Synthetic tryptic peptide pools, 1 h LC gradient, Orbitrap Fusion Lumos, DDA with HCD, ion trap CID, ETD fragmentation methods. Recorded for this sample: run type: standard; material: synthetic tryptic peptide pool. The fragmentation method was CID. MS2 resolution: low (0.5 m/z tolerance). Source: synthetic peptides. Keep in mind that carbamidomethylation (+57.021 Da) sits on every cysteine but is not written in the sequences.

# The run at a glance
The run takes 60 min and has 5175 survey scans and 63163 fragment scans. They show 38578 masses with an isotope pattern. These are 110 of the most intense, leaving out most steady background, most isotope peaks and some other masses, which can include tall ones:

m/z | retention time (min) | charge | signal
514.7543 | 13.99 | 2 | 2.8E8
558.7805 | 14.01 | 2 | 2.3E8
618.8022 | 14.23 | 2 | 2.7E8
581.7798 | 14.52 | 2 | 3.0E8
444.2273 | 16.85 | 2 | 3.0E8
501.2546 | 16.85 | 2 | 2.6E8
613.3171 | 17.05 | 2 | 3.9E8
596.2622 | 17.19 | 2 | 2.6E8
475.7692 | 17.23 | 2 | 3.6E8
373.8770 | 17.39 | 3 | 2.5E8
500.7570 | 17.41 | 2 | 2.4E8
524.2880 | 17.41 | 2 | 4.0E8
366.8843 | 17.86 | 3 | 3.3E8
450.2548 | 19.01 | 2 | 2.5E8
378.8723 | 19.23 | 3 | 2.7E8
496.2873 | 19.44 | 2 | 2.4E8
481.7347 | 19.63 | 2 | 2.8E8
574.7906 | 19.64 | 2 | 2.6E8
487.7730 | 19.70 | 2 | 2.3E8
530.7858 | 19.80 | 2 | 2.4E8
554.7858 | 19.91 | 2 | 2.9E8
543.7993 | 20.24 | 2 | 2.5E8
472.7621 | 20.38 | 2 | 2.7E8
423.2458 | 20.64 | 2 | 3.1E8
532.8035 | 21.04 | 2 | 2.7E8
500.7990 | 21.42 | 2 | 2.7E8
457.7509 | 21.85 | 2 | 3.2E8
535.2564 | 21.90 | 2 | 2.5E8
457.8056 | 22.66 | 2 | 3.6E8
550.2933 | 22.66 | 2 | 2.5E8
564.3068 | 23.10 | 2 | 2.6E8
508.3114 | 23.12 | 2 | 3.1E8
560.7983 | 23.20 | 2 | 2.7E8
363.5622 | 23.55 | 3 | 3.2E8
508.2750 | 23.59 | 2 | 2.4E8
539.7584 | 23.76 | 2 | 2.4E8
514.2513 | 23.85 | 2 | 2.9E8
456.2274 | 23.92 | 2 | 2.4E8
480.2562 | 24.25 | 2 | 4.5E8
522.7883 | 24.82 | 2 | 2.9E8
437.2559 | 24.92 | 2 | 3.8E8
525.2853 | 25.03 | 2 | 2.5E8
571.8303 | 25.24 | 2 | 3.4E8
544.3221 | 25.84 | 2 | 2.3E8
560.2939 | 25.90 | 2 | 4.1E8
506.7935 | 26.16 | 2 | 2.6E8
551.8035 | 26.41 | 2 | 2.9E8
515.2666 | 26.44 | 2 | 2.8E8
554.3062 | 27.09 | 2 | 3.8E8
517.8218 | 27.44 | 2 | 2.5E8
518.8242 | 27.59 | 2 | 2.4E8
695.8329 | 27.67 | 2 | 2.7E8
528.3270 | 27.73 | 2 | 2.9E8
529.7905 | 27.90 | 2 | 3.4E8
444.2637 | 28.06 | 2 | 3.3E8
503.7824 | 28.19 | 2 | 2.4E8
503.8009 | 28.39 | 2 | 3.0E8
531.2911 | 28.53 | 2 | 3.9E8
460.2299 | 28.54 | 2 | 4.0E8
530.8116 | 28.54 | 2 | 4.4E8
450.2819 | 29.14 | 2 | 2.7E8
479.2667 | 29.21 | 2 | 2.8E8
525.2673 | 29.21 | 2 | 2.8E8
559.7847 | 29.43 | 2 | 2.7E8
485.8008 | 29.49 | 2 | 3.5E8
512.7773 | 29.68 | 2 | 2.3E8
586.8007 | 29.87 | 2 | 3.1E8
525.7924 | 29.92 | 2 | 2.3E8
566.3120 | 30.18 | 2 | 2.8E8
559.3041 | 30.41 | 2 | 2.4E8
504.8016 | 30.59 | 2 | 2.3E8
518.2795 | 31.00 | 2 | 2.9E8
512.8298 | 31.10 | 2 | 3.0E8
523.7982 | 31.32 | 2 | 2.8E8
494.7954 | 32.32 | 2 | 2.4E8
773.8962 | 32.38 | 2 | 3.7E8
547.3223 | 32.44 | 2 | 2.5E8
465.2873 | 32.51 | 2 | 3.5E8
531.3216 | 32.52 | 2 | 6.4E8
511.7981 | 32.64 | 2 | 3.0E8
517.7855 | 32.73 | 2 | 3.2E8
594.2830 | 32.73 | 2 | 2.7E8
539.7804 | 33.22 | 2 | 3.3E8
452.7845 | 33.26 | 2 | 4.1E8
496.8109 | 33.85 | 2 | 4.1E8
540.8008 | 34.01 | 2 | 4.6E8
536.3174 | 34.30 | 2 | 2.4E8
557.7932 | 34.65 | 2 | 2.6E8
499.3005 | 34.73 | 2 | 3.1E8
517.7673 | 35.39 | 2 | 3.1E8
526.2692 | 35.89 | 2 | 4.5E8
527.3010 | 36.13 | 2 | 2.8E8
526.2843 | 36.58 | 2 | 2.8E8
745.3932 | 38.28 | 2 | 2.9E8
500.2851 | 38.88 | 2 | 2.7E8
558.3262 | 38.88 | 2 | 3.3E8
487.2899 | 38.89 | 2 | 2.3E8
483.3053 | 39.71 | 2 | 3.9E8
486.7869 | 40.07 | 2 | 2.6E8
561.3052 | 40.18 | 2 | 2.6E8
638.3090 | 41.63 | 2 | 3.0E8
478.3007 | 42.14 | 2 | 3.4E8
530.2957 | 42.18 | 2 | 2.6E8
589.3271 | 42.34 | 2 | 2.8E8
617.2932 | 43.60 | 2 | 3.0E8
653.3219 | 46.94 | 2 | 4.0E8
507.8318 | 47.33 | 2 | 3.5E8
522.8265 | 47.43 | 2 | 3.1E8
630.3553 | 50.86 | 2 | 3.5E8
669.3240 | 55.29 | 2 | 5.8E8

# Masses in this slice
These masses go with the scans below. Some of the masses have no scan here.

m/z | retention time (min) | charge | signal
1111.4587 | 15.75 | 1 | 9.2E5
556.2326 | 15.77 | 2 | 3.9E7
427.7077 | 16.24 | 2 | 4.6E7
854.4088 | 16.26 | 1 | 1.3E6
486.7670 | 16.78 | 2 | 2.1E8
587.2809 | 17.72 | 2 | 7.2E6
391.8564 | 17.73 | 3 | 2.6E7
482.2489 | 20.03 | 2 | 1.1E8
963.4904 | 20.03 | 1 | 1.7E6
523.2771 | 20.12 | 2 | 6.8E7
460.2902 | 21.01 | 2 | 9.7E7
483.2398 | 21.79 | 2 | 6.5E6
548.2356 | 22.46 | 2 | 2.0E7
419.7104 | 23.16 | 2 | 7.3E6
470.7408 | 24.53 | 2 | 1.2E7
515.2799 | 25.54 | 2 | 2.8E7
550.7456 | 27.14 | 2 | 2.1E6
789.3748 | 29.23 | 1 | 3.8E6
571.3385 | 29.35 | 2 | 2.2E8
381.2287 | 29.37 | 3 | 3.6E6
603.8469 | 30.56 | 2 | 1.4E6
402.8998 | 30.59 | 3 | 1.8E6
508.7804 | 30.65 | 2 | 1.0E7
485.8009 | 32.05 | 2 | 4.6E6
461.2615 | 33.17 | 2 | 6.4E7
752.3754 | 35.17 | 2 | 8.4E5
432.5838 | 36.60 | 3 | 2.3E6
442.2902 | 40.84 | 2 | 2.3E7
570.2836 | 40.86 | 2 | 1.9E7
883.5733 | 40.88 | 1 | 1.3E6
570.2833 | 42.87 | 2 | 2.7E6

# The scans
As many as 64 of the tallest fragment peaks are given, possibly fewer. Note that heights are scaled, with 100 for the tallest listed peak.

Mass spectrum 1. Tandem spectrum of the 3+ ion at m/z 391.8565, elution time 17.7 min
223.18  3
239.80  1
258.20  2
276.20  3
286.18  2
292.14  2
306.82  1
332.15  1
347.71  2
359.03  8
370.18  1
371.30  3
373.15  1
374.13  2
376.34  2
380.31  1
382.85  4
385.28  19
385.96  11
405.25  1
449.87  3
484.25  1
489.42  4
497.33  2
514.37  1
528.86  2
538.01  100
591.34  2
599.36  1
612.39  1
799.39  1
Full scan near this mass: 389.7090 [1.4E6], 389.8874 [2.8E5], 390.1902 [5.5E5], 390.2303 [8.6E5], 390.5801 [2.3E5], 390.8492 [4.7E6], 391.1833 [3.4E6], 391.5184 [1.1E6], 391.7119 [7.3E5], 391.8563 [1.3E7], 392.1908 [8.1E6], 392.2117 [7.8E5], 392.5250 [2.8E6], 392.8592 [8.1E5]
Match: VPRDDWEEK [99%]
Peaks accounted for: 258.20 (y2-H2O+), 276.20 (y2+), 359.03 (y8+++), 385.28 (b6++), 449.87 (b7++), 489.42 (y7++), 538.01 (y8++)

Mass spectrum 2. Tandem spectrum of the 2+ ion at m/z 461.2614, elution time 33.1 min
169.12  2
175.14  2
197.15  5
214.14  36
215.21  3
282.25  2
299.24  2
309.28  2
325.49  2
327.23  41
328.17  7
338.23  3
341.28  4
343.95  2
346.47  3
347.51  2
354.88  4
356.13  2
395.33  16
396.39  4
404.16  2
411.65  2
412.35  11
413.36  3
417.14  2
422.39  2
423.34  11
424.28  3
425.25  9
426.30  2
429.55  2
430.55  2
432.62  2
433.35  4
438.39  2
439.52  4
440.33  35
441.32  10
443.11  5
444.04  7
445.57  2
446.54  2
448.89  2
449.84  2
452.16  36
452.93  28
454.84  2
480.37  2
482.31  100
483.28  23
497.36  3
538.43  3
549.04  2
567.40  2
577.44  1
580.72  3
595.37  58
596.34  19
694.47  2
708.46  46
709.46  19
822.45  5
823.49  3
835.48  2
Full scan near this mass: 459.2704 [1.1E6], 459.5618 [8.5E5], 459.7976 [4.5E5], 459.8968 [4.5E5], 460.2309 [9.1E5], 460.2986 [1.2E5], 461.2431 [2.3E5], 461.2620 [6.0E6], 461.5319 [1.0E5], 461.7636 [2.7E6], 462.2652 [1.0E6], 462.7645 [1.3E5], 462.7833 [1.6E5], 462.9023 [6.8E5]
Match: VNLLGSYR [75%] or VNIIGSYR [20%]
Mass alone cannot separate the I and L versions.
Peaks accounted for, assuming the first: 197.15 (b2-NH3+), 214.14 (b2+), 299.24 (a3+), 327.23 (b3+), 338.23 (y2+), 354.88 (y6++), 423.34 (b4-NH3+), 424.28 (b4-NH3+ 13C), 425.25 (y3+), 426.30 (y3+ 13C), 440.33 (b4+), 441.32 (b4+ 13C), 452.16 (parent-H2O++), 480.37 (b5-NH3+), 482.31 (y4+), 483.28 (y4+ 13C), 497.36 (b5+), 595.37 (y5+), 596.34 (y5+ 13C), 708.46 (y6+), 709.46 (y6+ 13C), 822.45 (y7+), 823.49 (y7+ 13C)

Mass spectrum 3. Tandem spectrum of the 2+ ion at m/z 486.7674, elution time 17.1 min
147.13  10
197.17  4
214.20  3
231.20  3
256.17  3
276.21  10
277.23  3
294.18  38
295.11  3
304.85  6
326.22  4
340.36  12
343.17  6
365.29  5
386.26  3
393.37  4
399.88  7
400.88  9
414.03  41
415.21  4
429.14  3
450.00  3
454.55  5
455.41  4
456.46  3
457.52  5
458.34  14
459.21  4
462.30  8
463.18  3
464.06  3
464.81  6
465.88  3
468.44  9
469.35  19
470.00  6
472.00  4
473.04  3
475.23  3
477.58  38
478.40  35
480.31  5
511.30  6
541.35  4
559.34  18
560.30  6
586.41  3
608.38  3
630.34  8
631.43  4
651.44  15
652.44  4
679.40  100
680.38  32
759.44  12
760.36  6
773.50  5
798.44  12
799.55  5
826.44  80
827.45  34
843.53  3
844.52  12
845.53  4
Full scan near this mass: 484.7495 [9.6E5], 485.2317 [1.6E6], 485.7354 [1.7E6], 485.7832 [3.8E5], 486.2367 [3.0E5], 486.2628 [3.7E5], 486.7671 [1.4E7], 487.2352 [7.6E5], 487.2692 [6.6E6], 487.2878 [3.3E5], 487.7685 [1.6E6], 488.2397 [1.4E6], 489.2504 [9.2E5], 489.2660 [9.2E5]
Match: GREAPPAFK [99%]
Peaks accounted for: 147.13 (y1+), 197.17 (b2-NH3+), 214.20 (b2+), 276.21 (y2-H2O+), 294.18 (y2+), 326.22 (b3-NH3+), 340.36 (b7++), 343.17 (b3+), 365.29 (y3+), 386.26 (a4+), 414.03 (b8++), 458.34 (y8++), 462.30 (y4+), 463.18 (y4+ 13C), 477.58 (parent-H2O++), 511.30 (b5+), 541.35 (y5-H2O+), 559.34 (y5+), 560.30 (y5+ 13C), 608.38 (b6+), 630.34 (y6+), 631.43 (y6+ 13C), 679.40 (b7+), 680.38 (b7+ 13C), 759.44 (y7+), 760.36 (y7+ 13C), 798.44 (a8+), 826.44 (b8+), 827.45 (b8+ 13C)

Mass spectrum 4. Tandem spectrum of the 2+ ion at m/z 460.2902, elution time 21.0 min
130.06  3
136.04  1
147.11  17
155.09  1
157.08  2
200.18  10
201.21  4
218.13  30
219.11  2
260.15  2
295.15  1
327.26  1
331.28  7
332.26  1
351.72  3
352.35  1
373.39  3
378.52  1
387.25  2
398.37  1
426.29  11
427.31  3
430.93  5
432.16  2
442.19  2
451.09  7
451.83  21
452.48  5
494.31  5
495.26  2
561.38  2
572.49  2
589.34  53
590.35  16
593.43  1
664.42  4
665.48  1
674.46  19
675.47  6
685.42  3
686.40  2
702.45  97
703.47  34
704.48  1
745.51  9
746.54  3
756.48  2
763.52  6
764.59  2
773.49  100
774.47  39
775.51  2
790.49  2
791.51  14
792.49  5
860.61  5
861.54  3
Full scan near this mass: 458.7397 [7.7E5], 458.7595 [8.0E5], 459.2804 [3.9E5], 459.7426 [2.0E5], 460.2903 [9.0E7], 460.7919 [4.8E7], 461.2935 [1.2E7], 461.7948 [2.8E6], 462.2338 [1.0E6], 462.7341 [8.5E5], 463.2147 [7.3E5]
Match: RVAVYIAK [99%]
Peaks accounted for: 130.06 (y1-NH3+), 147.11 (y1+), 200.18 (y2-H2O+), 218.13 (y2+), 331.28 (y3+), 426.29 (b4+), 427.31 (b4+ 13C), 494.31 (y4+), 561.38 (a5+), 589.34 (b5+), 590.35 (b5+ 13C), 664.42 (y6+), 665.48 (y6+ 13C), 674.46 (a6+), 685.42 (b6-NH3+), 702.45 (b6+), 703.47 (b6+ 13C), 745.51 (a7+ or y7-H2O+), 756.48 (b7-NH3+), 763.52 (y7+), 764.59 (y7+ 13C), 773.49 (b7+), 774.47 (b7+ 13C)

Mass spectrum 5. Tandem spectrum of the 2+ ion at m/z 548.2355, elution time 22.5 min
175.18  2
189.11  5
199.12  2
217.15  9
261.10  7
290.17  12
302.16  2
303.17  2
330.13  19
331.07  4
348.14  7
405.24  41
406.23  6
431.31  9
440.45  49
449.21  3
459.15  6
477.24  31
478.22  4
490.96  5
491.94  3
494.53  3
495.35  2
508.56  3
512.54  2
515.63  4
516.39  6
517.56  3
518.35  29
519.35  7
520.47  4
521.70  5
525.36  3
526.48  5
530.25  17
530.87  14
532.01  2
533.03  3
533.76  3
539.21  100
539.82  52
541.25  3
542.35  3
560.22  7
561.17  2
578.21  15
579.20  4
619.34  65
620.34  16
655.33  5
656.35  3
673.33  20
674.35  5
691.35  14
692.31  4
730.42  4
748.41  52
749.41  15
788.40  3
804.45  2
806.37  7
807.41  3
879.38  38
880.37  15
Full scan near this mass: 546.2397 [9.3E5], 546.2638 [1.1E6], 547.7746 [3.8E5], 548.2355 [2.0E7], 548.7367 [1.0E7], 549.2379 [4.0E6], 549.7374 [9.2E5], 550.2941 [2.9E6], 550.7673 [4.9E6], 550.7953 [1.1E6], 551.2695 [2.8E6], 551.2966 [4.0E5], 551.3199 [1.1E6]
Match: DTMETIDDR [99%]
Peaks accounted for: 175.18 (y1+), 189.11 (a2+), 199.12 (b2-H2O+), 217.15 (b2+), 290.17 (y2+), 330.13 (b3-H2O+), 348.14 (b3+), 405.24 (y3+), 406.23 (y3+ 13C), 431.31 (y7-H2O++), 440.45 (y7++), 449.21 (a4+), 459.15 (b4-H2O+), 477.24 (b4+), 478.22 (b4+ 13C), 518.35 (y4+), 519.35 (y4+ 13C), 539.21 (parent-H2O++), 560.22 (b5-H2O+), 561.17 (b5-H2O+ 13C), 578.21 (b5+), 579.20 (b5+ 13C), 619.34 (y5+), 620.34 (y5+ 13C), 673.33 (b6-H2O+), 674.35 (b6-H2O+ 13C), 691.35 (b6+), 692.31 (b6+ 13C), 730.42 (y6-H2O+), 748.41 (y6+), 749.41 (y6+ 13C), 788.40 (b7-H2O+), 806.37 (b7+), 807.41 (b7+ 13C), 879.38 (y7+), 880.37 (y7+ 13C)

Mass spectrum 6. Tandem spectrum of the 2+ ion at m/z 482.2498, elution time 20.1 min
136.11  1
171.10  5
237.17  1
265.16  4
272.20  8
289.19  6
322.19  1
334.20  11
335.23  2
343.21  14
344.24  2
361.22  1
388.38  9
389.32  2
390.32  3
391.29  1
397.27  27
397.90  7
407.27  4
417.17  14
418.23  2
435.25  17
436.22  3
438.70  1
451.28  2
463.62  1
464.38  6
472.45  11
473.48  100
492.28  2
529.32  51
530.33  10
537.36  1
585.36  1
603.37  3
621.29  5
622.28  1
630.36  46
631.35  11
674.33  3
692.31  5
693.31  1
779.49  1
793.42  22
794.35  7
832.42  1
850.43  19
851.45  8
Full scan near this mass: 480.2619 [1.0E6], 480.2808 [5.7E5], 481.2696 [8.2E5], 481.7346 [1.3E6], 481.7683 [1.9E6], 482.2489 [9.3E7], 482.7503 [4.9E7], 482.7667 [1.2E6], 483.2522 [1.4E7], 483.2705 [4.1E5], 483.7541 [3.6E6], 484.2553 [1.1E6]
Match: IGYTGEAPR [99%]
Peaks accounted for: 136.11 (imm. Y), 171.10 (b2+), 265.16 (y5++), 272.20 (y2+), 334.20 (b3+), 343.21 (y3+), 388.38 (y7-H2O++), 397.27 (y7++), 407.27 (a4+), 435.25 (b4+), 436.22 (b4+ 13C), 472.45 (y4+), 473.48 (parent-H2O++), 492.28 (b5+), 529.32 (y5+), 530.33 (y5+ 13C), 603.37 (b6-H2O+), 621.29 (b6+), 622.28 (b6+ 13C), 630.36 (y6+), 631.35 (y6+ 13C), 674.33 (b7-H2O+), 692.31 (b7+), 693.31 (b7+ 13C), 793.42 (y7+), 794.35 (y7+ 13C), 850.43 (y8+), 851.45 (y8+ 13C)

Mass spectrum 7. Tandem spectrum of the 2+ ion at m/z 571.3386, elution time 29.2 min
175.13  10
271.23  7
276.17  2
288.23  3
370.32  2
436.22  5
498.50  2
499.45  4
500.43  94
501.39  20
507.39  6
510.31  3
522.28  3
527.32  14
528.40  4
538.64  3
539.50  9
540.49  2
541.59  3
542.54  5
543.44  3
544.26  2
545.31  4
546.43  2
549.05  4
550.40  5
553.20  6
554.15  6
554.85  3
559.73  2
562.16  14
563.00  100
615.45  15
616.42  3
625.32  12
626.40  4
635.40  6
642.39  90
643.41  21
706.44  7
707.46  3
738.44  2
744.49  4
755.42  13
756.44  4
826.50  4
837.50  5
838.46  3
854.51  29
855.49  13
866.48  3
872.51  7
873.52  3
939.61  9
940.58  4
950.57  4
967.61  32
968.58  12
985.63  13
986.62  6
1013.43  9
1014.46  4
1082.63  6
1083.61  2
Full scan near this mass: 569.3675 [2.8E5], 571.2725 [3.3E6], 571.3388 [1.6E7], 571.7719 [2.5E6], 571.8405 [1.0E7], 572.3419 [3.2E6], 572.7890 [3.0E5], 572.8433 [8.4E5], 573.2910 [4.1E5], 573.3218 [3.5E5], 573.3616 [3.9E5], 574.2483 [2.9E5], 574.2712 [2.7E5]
Match: RLQEDLVLR [99%]
Peaks accounted for: 175.13 (y1+), 271.23 (y2-NH3+), 288.23 (y2+), 500.43 (y4+), 501.39 (y4+ 13C), 510.31 (b4-NH3+), 527.32 (b4+), 528.40 (b4+ 13C), 562.16 (parent-H2O++), 615.45 (y5+), 616.42 (y5+ 13C), 625.32 (b5-NH3+), 626.40 (b5-NH3+ 13C), 642.39 (b5+), 643.41 (b5+ 13C), 738.44 (b6-NH3+), 744.49 (y6+), 755.42 (b6+), 756.44 (b6+ 13C), 826.50 (a7+), 837.50 (b7-NH3+), 838.46 (b7-NH3+ 13C), 854.51 (b7+), 872.51 (y7+), 873.52 (y7+ 13C), 939.61 (a8+), 950.57 (b8-NH3+), 967.61 (b8+), 985.63 (y8+), 986.62 (y8+ 13C)

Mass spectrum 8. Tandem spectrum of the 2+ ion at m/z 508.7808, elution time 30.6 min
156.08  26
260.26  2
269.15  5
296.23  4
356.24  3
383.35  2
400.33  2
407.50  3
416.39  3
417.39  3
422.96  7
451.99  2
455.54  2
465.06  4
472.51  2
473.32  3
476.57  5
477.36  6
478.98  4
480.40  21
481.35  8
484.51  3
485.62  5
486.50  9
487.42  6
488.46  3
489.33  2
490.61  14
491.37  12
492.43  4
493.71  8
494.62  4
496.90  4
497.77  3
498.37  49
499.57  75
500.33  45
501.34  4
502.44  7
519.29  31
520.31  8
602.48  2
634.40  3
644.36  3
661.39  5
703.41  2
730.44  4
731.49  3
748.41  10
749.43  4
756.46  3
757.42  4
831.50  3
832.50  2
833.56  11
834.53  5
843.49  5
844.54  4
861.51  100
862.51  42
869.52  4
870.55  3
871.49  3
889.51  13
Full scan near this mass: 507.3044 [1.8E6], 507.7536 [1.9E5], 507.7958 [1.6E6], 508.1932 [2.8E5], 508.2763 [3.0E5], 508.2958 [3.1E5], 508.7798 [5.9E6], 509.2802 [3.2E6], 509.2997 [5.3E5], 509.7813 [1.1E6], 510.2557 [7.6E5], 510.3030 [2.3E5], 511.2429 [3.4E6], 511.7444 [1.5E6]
Match: RLLDYSLH [99%]
Peaks accounted for: 156.08 (y1+), 269.15 (y2+), 356.24 (y3+), 383.35 (b3+), 480.40 (b4-H2O+), 498.37 (b4+), 499.57 (parent-H2O++), 519.29 (y4+), 520.31 (y4+ 13C), 644.36 (b5-NH3+), 661.39 (b5+), 730.44 (b6-H2O+), 748.41 (b6+), 749.43 (b6+ 13C), 833.56 (a7+), 843.49 (b7-H2O+), 861.51 (b7+), 862.51 (b7+ 13C)

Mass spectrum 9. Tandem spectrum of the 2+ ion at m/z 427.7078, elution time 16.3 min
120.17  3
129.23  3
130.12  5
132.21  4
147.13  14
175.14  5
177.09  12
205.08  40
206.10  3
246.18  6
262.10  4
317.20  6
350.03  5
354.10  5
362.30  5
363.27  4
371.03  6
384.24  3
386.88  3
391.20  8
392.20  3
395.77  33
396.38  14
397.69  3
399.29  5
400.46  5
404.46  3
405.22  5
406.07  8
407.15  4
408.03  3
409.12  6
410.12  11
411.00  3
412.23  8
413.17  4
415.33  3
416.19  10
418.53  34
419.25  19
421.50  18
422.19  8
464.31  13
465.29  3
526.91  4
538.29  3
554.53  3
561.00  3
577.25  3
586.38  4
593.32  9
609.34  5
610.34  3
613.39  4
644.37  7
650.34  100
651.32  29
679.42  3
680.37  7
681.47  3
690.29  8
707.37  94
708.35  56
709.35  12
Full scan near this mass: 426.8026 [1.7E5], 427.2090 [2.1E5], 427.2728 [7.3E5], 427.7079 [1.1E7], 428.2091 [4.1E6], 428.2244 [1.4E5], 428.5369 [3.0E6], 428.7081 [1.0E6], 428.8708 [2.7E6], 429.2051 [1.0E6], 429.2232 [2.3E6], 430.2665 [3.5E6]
Match: FGGEM(ox)AVK [99%]
Peaks accounted for: 130.12 (y1-NH3+), 147.13 (y1+), 177.09 (a2+), 205.08 (b2+), 246.18 (y2+), 262.10 (b3+), 317.20 (y3+), 391.20 (b4+), 418.53 (parent-H2O++), 464.31 (y4+), 465.29 (y4+ 13C), 538.29 (b5+), 593.32 (y5+), 609.34 (b6+), 650.34 (y6+), 651.32 (y6+ 13C), 680.37 (a7+), 707.37 (y7+)

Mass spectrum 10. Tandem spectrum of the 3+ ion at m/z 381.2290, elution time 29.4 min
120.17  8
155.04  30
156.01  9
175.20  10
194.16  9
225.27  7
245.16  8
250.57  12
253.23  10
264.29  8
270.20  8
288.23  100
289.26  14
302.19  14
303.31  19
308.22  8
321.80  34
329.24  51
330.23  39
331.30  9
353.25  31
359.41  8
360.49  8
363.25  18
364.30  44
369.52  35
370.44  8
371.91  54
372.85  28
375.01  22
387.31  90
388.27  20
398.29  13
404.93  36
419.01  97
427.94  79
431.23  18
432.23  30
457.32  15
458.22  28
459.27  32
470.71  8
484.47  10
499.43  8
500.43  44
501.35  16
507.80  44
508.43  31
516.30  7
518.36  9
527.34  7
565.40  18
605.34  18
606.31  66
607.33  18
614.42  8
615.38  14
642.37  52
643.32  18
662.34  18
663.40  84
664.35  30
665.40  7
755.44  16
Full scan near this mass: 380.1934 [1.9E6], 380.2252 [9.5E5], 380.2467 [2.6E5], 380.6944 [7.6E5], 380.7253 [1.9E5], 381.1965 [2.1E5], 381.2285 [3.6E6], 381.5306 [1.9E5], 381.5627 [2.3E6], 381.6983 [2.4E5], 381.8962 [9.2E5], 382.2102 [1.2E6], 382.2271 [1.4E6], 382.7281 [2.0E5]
Same neutral mass as scan 7, in a different charge state and at about the same time. Shared peaks include that scan's b4+, b5+, b6+, y1+, y2+, y4+ and y5+.
Match: RLQEDLVLR [99%]
Peaks accounted for: 175.20 (y1+), 194.16 (y3++), 250.57 (y4++), 253.23 (b2-NH3+), 264.29 (b4++), 288.23 (y2+), 308.22 (y5++), 321.80 (b5++), 387.31 (y3+), 388.27 (y3+ 13C), 398.29 (b3+), 427.94 (b7++), 484.47 (b8++ or y8-H2O++), 500.43 (y4+), 501.35 (y4+ 13C), 527.34 (b4+), 615.38 (y5+), 642.37 (b5+), 643.32 (b5+ 13C), 755.44 (b6+)

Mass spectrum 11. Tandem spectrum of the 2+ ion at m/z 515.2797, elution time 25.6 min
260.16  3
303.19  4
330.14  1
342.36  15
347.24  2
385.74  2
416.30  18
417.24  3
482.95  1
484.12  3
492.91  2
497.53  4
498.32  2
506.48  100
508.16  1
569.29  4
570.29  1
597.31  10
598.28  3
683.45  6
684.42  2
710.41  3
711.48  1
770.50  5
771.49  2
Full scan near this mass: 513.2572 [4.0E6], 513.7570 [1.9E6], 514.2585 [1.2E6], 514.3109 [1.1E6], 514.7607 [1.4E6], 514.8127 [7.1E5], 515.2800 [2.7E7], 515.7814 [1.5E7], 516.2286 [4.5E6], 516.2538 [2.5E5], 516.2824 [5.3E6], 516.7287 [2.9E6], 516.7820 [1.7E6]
Match: QMSPGIIQR [98%]
Peaks accounted for: 260.16 (b2+), 303.19 (y2+), 330.14 (b3-NH3+), 342.36 (y6++), 385.74 (y7++), 416.30 (y3+), 417.24 (y3+ 13C), 506.48 (parent-H2O++), 569.29 (y5-NH3+), 570.29 (y5-NH3+ 13C), 597.31 (b6-NH3+), 598.28 (b6-NH3+ 13C), 683.45 (y6+), 684.42 (y6+ 13C), 710.41 (b7-NH3+), 711.48 (b7-NH3+ 13C), 770.50 (y7+), 771.49 (y7+ 13C)

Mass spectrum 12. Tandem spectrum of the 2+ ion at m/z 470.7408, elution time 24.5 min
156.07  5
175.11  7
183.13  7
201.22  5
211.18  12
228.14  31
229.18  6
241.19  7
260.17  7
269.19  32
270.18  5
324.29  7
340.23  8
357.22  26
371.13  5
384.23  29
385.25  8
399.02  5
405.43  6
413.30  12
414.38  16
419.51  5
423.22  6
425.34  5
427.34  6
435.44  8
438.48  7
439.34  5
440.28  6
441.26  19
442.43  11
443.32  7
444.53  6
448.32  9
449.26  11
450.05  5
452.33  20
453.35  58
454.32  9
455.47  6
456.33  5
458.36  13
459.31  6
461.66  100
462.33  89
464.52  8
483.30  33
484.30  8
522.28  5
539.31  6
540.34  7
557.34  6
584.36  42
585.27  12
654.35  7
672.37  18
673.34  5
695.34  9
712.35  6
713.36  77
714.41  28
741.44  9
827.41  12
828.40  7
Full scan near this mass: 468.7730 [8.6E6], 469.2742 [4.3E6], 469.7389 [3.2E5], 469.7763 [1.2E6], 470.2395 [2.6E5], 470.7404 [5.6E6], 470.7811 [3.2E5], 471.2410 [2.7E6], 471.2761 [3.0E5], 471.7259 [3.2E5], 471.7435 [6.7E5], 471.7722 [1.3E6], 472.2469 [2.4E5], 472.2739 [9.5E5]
Match: LNETVDIH [99%]
Peaks accounted for: 156.07 (y1+), 211.18 (b2-NH3+), 228.14 (b2+), 269.19 (y2+), 340.23 (b3-NH3+), 357.22 (b3+), 384.23 (y3+), 385.25 (y3+ 13C), 414.38 (y7++), 440.28 (b4-H2O+), 441.26 (b4-NH3+), 458.36 (b4+), 461.66 (parent-H2O++), 483.30 (y4+), 484.30 (y4+ 13C), 539.31 (b5-H2O+), 540.34 (b5-NH3+), 557.34 (b5+), 584.36 (y5+), 585.27 (y5+ 13C), 654.35 (b6-H2O+), 672.37 (b6+), 673.34 (b6+ 13C), 695.34 (y6-H2O+), 713.36 (y6+), 714.41 (y6+ 13C), 827.41 (y7+), 828.40 (y7+ 13C)

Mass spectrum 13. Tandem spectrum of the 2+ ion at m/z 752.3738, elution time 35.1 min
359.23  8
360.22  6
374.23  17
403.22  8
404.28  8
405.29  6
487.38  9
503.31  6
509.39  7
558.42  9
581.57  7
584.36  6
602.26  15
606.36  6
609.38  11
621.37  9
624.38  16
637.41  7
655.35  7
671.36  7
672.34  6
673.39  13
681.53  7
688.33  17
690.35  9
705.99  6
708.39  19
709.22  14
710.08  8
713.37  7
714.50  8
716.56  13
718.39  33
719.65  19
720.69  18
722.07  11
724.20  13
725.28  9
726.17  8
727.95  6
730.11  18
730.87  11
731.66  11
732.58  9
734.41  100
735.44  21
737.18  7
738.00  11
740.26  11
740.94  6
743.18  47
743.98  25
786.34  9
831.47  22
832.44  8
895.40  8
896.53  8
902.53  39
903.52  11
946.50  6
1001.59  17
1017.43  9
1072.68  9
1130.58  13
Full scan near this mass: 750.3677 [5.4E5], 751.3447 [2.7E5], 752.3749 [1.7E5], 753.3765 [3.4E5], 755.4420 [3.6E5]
Match: SPSCAVALCAIAQR [99%]
Peaks accounted for: 374.23 (y3+), 487.38 (y4+), 503.31 (b5+), 558.42 (y5+), 584.36 (b6-H2O+), 602.26 (b6+), 655.35 (b7-H2O+), 673.39 (b7+), 718.39 (y6+), 743.18 (parent-H2O++), 786.34 (b8+), 831.47 (y7+), 832.44 (y7+ 13C), 902.53 (y8+), 903.52 (y8+ 13C), 946.50 (b9+), 1001.59 (y9+), 1017.43 (b10+), 1072.68 (y10+), 1130.58 (b11+)

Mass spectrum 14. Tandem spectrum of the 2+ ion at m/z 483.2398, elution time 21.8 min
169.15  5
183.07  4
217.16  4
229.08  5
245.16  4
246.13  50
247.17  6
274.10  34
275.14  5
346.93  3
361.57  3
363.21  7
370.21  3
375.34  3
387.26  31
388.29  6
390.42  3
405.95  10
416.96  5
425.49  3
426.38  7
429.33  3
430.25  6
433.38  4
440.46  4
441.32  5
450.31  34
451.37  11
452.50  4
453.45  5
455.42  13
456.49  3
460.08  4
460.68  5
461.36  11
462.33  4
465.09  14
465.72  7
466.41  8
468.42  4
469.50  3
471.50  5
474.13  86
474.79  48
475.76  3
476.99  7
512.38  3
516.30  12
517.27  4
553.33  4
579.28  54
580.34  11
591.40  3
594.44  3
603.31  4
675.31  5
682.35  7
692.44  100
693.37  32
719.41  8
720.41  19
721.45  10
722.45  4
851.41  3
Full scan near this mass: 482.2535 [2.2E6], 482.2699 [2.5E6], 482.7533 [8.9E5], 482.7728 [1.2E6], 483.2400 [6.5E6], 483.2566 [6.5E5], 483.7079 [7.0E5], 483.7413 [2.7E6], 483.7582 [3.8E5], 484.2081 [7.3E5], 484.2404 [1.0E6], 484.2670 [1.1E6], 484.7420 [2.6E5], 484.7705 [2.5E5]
Match: CLLESSTR [95%]
Peaks accounted for: 246.13 (a2+), 274.10 (b2+), 363.21 (y3+), 387.26 (b3+), 388.29 (b3+ 13C), 450.31 (y4+), 451.37 (y4+ 13C), 474.13 (parent-H2O++), 516.30 (b4+), 517.27 (b4+ 13C), 579.28 (y5+), 580.34 (y5+ 13C), 603.31 (b5+), 692.44 (y6+), 693.37 (y6+ 13C)

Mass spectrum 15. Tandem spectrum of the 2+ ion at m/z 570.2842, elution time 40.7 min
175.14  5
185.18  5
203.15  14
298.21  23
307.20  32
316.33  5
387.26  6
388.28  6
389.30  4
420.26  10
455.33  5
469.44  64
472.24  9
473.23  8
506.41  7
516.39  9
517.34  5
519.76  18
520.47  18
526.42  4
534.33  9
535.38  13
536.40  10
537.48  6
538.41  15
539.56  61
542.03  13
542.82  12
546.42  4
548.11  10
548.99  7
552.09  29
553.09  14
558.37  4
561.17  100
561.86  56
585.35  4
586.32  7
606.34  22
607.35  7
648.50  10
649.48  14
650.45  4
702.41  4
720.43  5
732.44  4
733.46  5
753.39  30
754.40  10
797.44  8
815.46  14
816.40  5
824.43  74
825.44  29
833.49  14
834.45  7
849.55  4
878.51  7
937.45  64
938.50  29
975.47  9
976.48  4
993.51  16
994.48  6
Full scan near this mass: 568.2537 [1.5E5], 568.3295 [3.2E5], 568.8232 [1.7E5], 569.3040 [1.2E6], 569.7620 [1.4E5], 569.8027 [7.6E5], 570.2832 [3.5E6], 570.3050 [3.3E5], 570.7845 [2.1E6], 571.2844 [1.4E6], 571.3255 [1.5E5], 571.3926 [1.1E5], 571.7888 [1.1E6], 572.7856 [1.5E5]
Match: TTIAM(ox)WLCK [99%]
Peaks accounted for: 175.14 (a2+), 185.18 (b2-H2O+), 203.15 (b2+), 298.21 (b3-H2O+), 307.20 (y2+), 316.33 (b3+), 387.26 (b4+), 420.26 (y3+), 469.44 (y7++), 519.76 (y8++), 534.33 (b5+), 561.17 (parent-H2O++), 606.34 (y4+), 607.35 (y4+ 13C), 702.41 (b6-H2O+), 720.43 (b6+), 753.39 (y5+), 754.40 (y5+ 13C), 815.46 (b7-H2O+), 816.40 (b7-H2O+ 13C), 824.43 (y6+), 825.44 (y6+ 13C), 833.49 (b7+), 834.45 (b7+ 13C), 937.45 (y7+), 938.50 (y7+ 13C), 975.47 (b8-H2O+), 993.51 (b8+), 994.48 (b8+ 13C)

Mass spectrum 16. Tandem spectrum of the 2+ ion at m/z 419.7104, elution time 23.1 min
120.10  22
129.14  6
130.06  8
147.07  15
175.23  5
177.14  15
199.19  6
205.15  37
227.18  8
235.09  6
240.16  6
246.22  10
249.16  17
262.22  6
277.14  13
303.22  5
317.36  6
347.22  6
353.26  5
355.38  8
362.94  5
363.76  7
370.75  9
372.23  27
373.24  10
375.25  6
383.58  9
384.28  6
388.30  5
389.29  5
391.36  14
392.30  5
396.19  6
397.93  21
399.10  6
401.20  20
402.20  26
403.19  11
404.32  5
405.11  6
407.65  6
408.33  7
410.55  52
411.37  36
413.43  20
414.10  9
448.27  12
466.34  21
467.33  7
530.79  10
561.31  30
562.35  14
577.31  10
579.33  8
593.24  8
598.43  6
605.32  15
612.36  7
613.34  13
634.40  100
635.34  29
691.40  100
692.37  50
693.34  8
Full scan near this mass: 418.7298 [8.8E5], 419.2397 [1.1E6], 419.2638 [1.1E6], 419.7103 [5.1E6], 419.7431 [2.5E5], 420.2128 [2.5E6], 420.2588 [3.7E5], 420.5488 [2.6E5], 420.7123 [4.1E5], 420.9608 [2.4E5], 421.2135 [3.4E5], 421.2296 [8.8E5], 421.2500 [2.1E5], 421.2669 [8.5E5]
Compared with scan 9, the neutral mass is about 15.99 Da lighter. Recurring here: that scan's b2+, b3+, b4+, y1+, y2+ and y3+. Shifted by that mass: scan 9's b6+ to 593.24, y4+ to 448.27, y5+ to 577.31, y6+ to 634.40, y7+ to 691.40.
Match: FGGEMAVK [99%]
Peaks accounted for: 129.14 (y1-H2O+), 130.06 (y1-NH3+), 147.07 (y1+), 177.14 (a2+), 205.15 (b2+), 246.22 (y2+), 262.22 (b3+), 317.36 (y3+), 391.36 (b4+), 410.55 (parent-H2O++), 448.27 (y4+), 577.31 (y5+), 593.24 (b6+), 634.40 (y6+), 635.34 (y6+ 13C), 691.40 (y7+)

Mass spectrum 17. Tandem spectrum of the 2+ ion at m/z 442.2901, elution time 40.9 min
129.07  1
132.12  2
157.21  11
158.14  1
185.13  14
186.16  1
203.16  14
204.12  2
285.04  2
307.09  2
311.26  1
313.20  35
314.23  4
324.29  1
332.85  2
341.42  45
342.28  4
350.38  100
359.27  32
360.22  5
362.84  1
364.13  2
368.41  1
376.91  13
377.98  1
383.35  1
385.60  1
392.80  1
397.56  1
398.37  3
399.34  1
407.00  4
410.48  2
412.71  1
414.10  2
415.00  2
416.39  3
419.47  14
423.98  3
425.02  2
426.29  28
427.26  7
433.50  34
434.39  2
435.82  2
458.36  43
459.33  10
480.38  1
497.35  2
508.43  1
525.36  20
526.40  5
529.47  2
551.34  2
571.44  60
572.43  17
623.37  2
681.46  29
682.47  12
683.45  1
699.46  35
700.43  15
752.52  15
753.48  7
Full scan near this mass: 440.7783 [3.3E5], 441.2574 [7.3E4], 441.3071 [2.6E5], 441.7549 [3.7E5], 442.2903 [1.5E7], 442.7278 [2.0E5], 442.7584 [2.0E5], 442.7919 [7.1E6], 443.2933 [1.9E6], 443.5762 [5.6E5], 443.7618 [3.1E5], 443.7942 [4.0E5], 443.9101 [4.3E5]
Match: ALQLVRAL [99%]
Peaks accounted for: 132.12 (y1+), 157.21 (a2+), 185.13 (b2+), 203.16 (y2+), 313.20 (b3+), 341.42 (b6++), 350.38 (y6++), 359.27 (y3+), 360.22 (y3+ 13C), 376.91 (b7++), 407.00 (y7++), 426.29 (b4+), 427.26 (b4+ 13C), 433.50 (parent-H2O++), 458.36 (y4+), 459.33 (y4+ 13C), 497.35 (a5+), 525.36 (b5+), 526.40 (b5+ 13C), 571.44 (y5+), 572.43 (y5+ 13C), 681.46 (b6+), 699.46 (y6+), 700.43 (y6+ 13C), 752.52 (b7+), 753.48 (b7+ 13C)

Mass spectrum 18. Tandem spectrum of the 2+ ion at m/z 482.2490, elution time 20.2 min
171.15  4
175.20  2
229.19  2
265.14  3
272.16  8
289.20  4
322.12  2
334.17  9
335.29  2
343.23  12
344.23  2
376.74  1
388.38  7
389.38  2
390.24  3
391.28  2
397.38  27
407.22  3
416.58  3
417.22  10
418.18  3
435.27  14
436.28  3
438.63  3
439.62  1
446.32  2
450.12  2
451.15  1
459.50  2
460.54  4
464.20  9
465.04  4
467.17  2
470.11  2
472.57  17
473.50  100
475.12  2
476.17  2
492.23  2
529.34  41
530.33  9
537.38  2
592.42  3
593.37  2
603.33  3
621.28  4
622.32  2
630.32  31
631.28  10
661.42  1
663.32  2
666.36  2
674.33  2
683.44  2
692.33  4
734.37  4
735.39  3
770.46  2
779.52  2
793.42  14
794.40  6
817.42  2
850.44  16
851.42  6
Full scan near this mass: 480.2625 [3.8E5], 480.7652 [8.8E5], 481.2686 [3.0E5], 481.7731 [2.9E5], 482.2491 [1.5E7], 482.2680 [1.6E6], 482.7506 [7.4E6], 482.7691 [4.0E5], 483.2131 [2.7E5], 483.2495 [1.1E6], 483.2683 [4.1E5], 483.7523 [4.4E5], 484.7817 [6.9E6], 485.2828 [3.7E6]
The same precursor as scan 6 and at about the same time. The peaks in common include that scan's y2+, y3+, y5+, y5++, y6+, y7+, y7++ and y8+.
Match: IGYTGEAPR [99%]
Peaks accounted for: 171.15 (b2+), 265.14 (y5++), 272.16 (y2+), 334.17 (b3+), 343.23 (y3+), 397.38 (y7++), 407.22 (a4+), 417.22 (b4-H2O+), 418.18 (b4-H2O+ 13C), 435.27 (b4+), 436.28 (b4+ 13C), 464.20 (a5+), 473.50 (parent-H2O++), 492.23 (b5+), 529.34 (y5+), 530.33 (y5+ 13C), 603.33 (b6-H2O+), 621.28 (b6+), 622.32 (b6+ 13C), 630.32 (y6+), 631.28 (y6+ 13C), 674.33 (b7-H2O+), 692.33 (b7+), 793.42 (y7+), 794.40 (y7+ 13C), 850.44 (y8+), 851.42 (y8+ 13C)

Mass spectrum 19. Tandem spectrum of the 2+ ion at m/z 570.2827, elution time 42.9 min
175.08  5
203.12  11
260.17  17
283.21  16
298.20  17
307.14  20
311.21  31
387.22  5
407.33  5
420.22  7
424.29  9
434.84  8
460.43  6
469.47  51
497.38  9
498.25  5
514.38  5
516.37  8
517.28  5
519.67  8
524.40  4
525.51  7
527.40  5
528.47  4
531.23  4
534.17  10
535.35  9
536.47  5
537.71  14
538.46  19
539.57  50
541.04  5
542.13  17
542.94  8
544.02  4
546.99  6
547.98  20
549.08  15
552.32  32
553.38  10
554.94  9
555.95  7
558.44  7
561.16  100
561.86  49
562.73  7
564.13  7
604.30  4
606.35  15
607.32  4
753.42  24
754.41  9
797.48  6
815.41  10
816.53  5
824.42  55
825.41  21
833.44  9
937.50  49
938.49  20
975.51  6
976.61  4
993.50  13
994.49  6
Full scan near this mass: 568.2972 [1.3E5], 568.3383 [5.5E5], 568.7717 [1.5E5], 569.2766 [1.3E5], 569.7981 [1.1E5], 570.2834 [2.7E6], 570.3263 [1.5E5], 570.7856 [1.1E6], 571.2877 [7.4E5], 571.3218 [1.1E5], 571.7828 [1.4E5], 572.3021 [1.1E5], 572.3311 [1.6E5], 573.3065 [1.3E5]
The same precursor as scan 15, but 2 min later. Recurring here: that scan's b8+, y2+, y3+, y4+, y5+, y6+, y7+ and y7++.
Match: TTIAM(ox)WLCK [99%]
Peaks accounted for: 175.08 (a2+), 203.12 (b2+), 298.20 (b3-H2O+), 307.14 (y2+), 387.22 (b4+), 420.22 (y3+), 469.47 (y7++), 516.37 (b5-H2O+), 534.17 (b5+), 561.16 (parent-H2O++), 606.35 (y4+), 607.32 (y4+ 13C), 753.42 (y5+), 754.41 (y5+ 13C), 815.41 (b7-H2O+), 816.53 (b7-H2O+ 13C), 824.42 (y6+), 825.41 (y6+ 13C), 833.44 (b7+), 937.50 (y7+), 938.49 (y7+ 13C), 975.51 (b8-H2O+), 976.61 (b8-H2O+ 13C), 993.50 (b8+), 994.49 (b8+ 13C)

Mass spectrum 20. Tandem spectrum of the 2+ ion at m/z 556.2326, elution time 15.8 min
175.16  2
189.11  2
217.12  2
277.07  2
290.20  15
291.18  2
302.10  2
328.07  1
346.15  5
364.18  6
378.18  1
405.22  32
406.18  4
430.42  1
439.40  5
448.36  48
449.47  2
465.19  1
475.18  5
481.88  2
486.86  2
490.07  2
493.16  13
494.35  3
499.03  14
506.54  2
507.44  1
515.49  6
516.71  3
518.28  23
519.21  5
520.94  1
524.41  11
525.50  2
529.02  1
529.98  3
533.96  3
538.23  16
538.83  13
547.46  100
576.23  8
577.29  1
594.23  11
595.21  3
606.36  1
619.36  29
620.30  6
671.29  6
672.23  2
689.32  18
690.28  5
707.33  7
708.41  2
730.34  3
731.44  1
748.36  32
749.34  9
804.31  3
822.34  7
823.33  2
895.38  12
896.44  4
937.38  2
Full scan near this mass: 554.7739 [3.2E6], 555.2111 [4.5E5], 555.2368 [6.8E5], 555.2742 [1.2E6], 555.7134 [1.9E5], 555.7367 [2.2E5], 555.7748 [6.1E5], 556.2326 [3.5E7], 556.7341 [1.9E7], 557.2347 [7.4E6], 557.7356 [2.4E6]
Relative to scan 5, the neutral mass is about 15.99 Da heavier. Recurring here: scan 5's b2+, y1+, y2+, y3+, y4+, y5+ and y6+. Shifted by that mass: scan 5's b3+ to 364.18, b4+ to 493.16, b5+ to 594.23, b6+ to 707.33, b7+ to 822.34.
Match: DTM(ox)ETIDDR [99%]
Peaks accounted for: 175.16 (y1+), 217.12 (b2+), 290.20 (y2+), 346.15 (b3-H2O+), 364.18 (b3+), 405.22 (y3+), 406.18 (y3+ 13C), 448.36 (y7++), 475.18 (b4-H2O+), 493.16 (b4+), 494.35 (b4+ 13C), 499.03 (y8++), 518.28 (y4+), 519.21 (y4+ 13C), 547.46 (parent-H2O++), 576.23 (b5-H2O+), 577.29 (b5-H2O+ 13C), 594.23 (b5+), 595.21 (b5+ 13C), 619.36 (y5+), 620.30 (y5+ 13C), 689.32 (b6-H2O+), 690.28 (b6-H2O+ 13C), 707.33 (b6+), 708.41 (b6+ 13C), 730.34 (y6-H2O+), 748.36 (y6+), 749.34 (y6+ 13C), 804.31 (b7-H2O+), 822.34 (b7+), 823.33 (b7+ 13C), 895.38 (y7+), 896.44 (y7+ 13C), 937.38 (b8+)

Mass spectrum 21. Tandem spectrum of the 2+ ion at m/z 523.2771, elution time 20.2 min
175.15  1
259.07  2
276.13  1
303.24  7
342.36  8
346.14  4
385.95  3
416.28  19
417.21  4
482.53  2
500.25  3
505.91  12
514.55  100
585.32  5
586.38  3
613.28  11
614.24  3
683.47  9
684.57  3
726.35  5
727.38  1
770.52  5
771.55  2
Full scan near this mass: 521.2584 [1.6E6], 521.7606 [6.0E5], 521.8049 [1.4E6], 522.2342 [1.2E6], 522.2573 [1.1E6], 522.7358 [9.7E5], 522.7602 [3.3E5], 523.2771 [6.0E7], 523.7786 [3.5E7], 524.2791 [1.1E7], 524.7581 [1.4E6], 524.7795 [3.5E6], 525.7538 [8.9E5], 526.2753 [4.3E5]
Compared with scan 11, this peptide measures about 15.99 Da heavier. Recurring here: scan 11's y2+, y3+, y6+, y6++, y7+ and y7++. Moved by the same mass: that scan's b2+ to 276.13.
Match: QM(ox)SPGIIQR [99%]
Peaks accounted for: 175.15 (y1+), 259.07 (b2-NH3+), 276.13 (b2+), 303.24 (y2+), 342.36 (y6++), 346.14 (b3-NH3+), 385.95 (y7++), 416.28 (y3+), 417.21 (y3+ 13C), 500.25 (b5-NH3+), 514.55 (parent-H2O++), 613.28 (b6-NH3+), 614.24 (b6-NH3+ 13C), 683.47 (y6+), 684.57 (y6+ 13C), 726.35 (b7-NH3+), 727.38 (b7-NH3+ 13C), 770.52 (y7+), 771.55 (y7+ 13C)

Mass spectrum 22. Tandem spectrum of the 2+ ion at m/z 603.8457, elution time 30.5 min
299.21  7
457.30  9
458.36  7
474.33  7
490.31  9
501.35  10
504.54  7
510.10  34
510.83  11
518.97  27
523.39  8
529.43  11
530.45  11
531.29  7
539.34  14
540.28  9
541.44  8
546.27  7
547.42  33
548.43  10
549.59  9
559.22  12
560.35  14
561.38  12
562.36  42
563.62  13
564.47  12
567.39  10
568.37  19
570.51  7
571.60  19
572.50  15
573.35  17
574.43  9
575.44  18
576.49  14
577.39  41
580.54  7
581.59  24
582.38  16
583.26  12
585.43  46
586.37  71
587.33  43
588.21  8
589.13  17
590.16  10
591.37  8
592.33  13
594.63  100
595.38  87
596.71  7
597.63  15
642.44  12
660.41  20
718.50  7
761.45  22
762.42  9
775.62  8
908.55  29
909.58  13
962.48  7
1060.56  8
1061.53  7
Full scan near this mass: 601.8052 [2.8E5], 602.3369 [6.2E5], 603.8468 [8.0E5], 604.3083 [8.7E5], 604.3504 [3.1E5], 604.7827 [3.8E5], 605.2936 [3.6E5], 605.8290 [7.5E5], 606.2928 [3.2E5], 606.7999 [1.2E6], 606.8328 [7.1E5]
Match: GLQFTLGTKNK [99%]
Peaks accounted for: 299.21 (b3+), 490.31 (y4+), 518.97 (y9++), 547.42 (y5+), 548.43 (y5+ 13C), 575.44 (y10++), 594.63 (parent-H2O++), 642.44 (b6-H2O+ or y6-H2O+), 660.41 (y6+ or b6+), 761.45 (y7+), 762.42 (y7+ 13C), 908.55 (y8+), 909.58 (y8+ 13C), 1060.56 (b10+)

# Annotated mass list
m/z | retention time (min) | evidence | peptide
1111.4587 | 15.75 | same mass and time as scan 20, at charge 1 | DTM(ox)ETIDDR
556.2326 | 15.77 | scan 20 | DTM(ox)ETIDDR
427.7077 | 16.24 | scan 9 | FGGEM(ox)AVK
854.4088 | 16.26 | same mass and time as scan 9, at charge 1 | FGGEM(ox)AVK
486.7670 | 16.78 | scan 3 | GREAPPAFK
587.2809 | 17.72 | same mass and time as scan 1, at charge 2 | VPRDDWEEK
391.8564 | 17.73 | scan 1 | VPRDDWEEK
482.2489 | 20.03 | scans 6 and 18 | IGYTGEAPR
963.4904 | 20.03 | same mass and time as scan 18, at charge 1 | IGYTGEAPR
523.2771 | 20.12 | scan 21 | QM(ox)SPGIIQR
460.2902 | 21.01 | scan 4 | RVAVYIAK
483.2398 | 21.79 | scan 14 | CLLESSTR
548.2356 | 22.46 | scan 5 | DTMETIDDR
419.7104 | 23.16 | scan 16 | FGGEMAVK
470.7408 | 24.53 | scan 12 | LNETVDIH
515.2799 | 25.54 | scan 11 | QMSPGIIQR
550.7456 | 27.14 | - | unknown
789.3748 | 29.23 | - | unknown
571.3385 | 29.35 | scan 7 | RLQEDLVLR
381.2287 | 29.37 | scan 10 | RLQEDLVLR
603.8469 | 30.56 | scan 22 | GLQFTLGTKNK
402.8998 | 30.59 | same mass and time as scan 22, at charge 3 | GLQFTLGTKNK
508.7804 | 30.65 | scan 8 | RLLDYSLH
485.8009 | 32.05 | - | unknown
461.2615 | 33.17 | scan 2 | VNLLGSYR (I or L uncertain)
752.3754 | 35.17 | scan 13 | SPSCAVALCAIAQR
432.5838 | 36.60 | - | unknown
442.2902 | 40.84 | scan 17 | ALQLVRAL
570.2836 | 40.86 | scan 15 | TTIAM(ox)WLCK
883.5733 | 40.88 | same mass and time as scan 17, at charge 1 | ALQLVRAL
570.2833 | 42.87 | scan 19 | TTIAM(ox)WLCK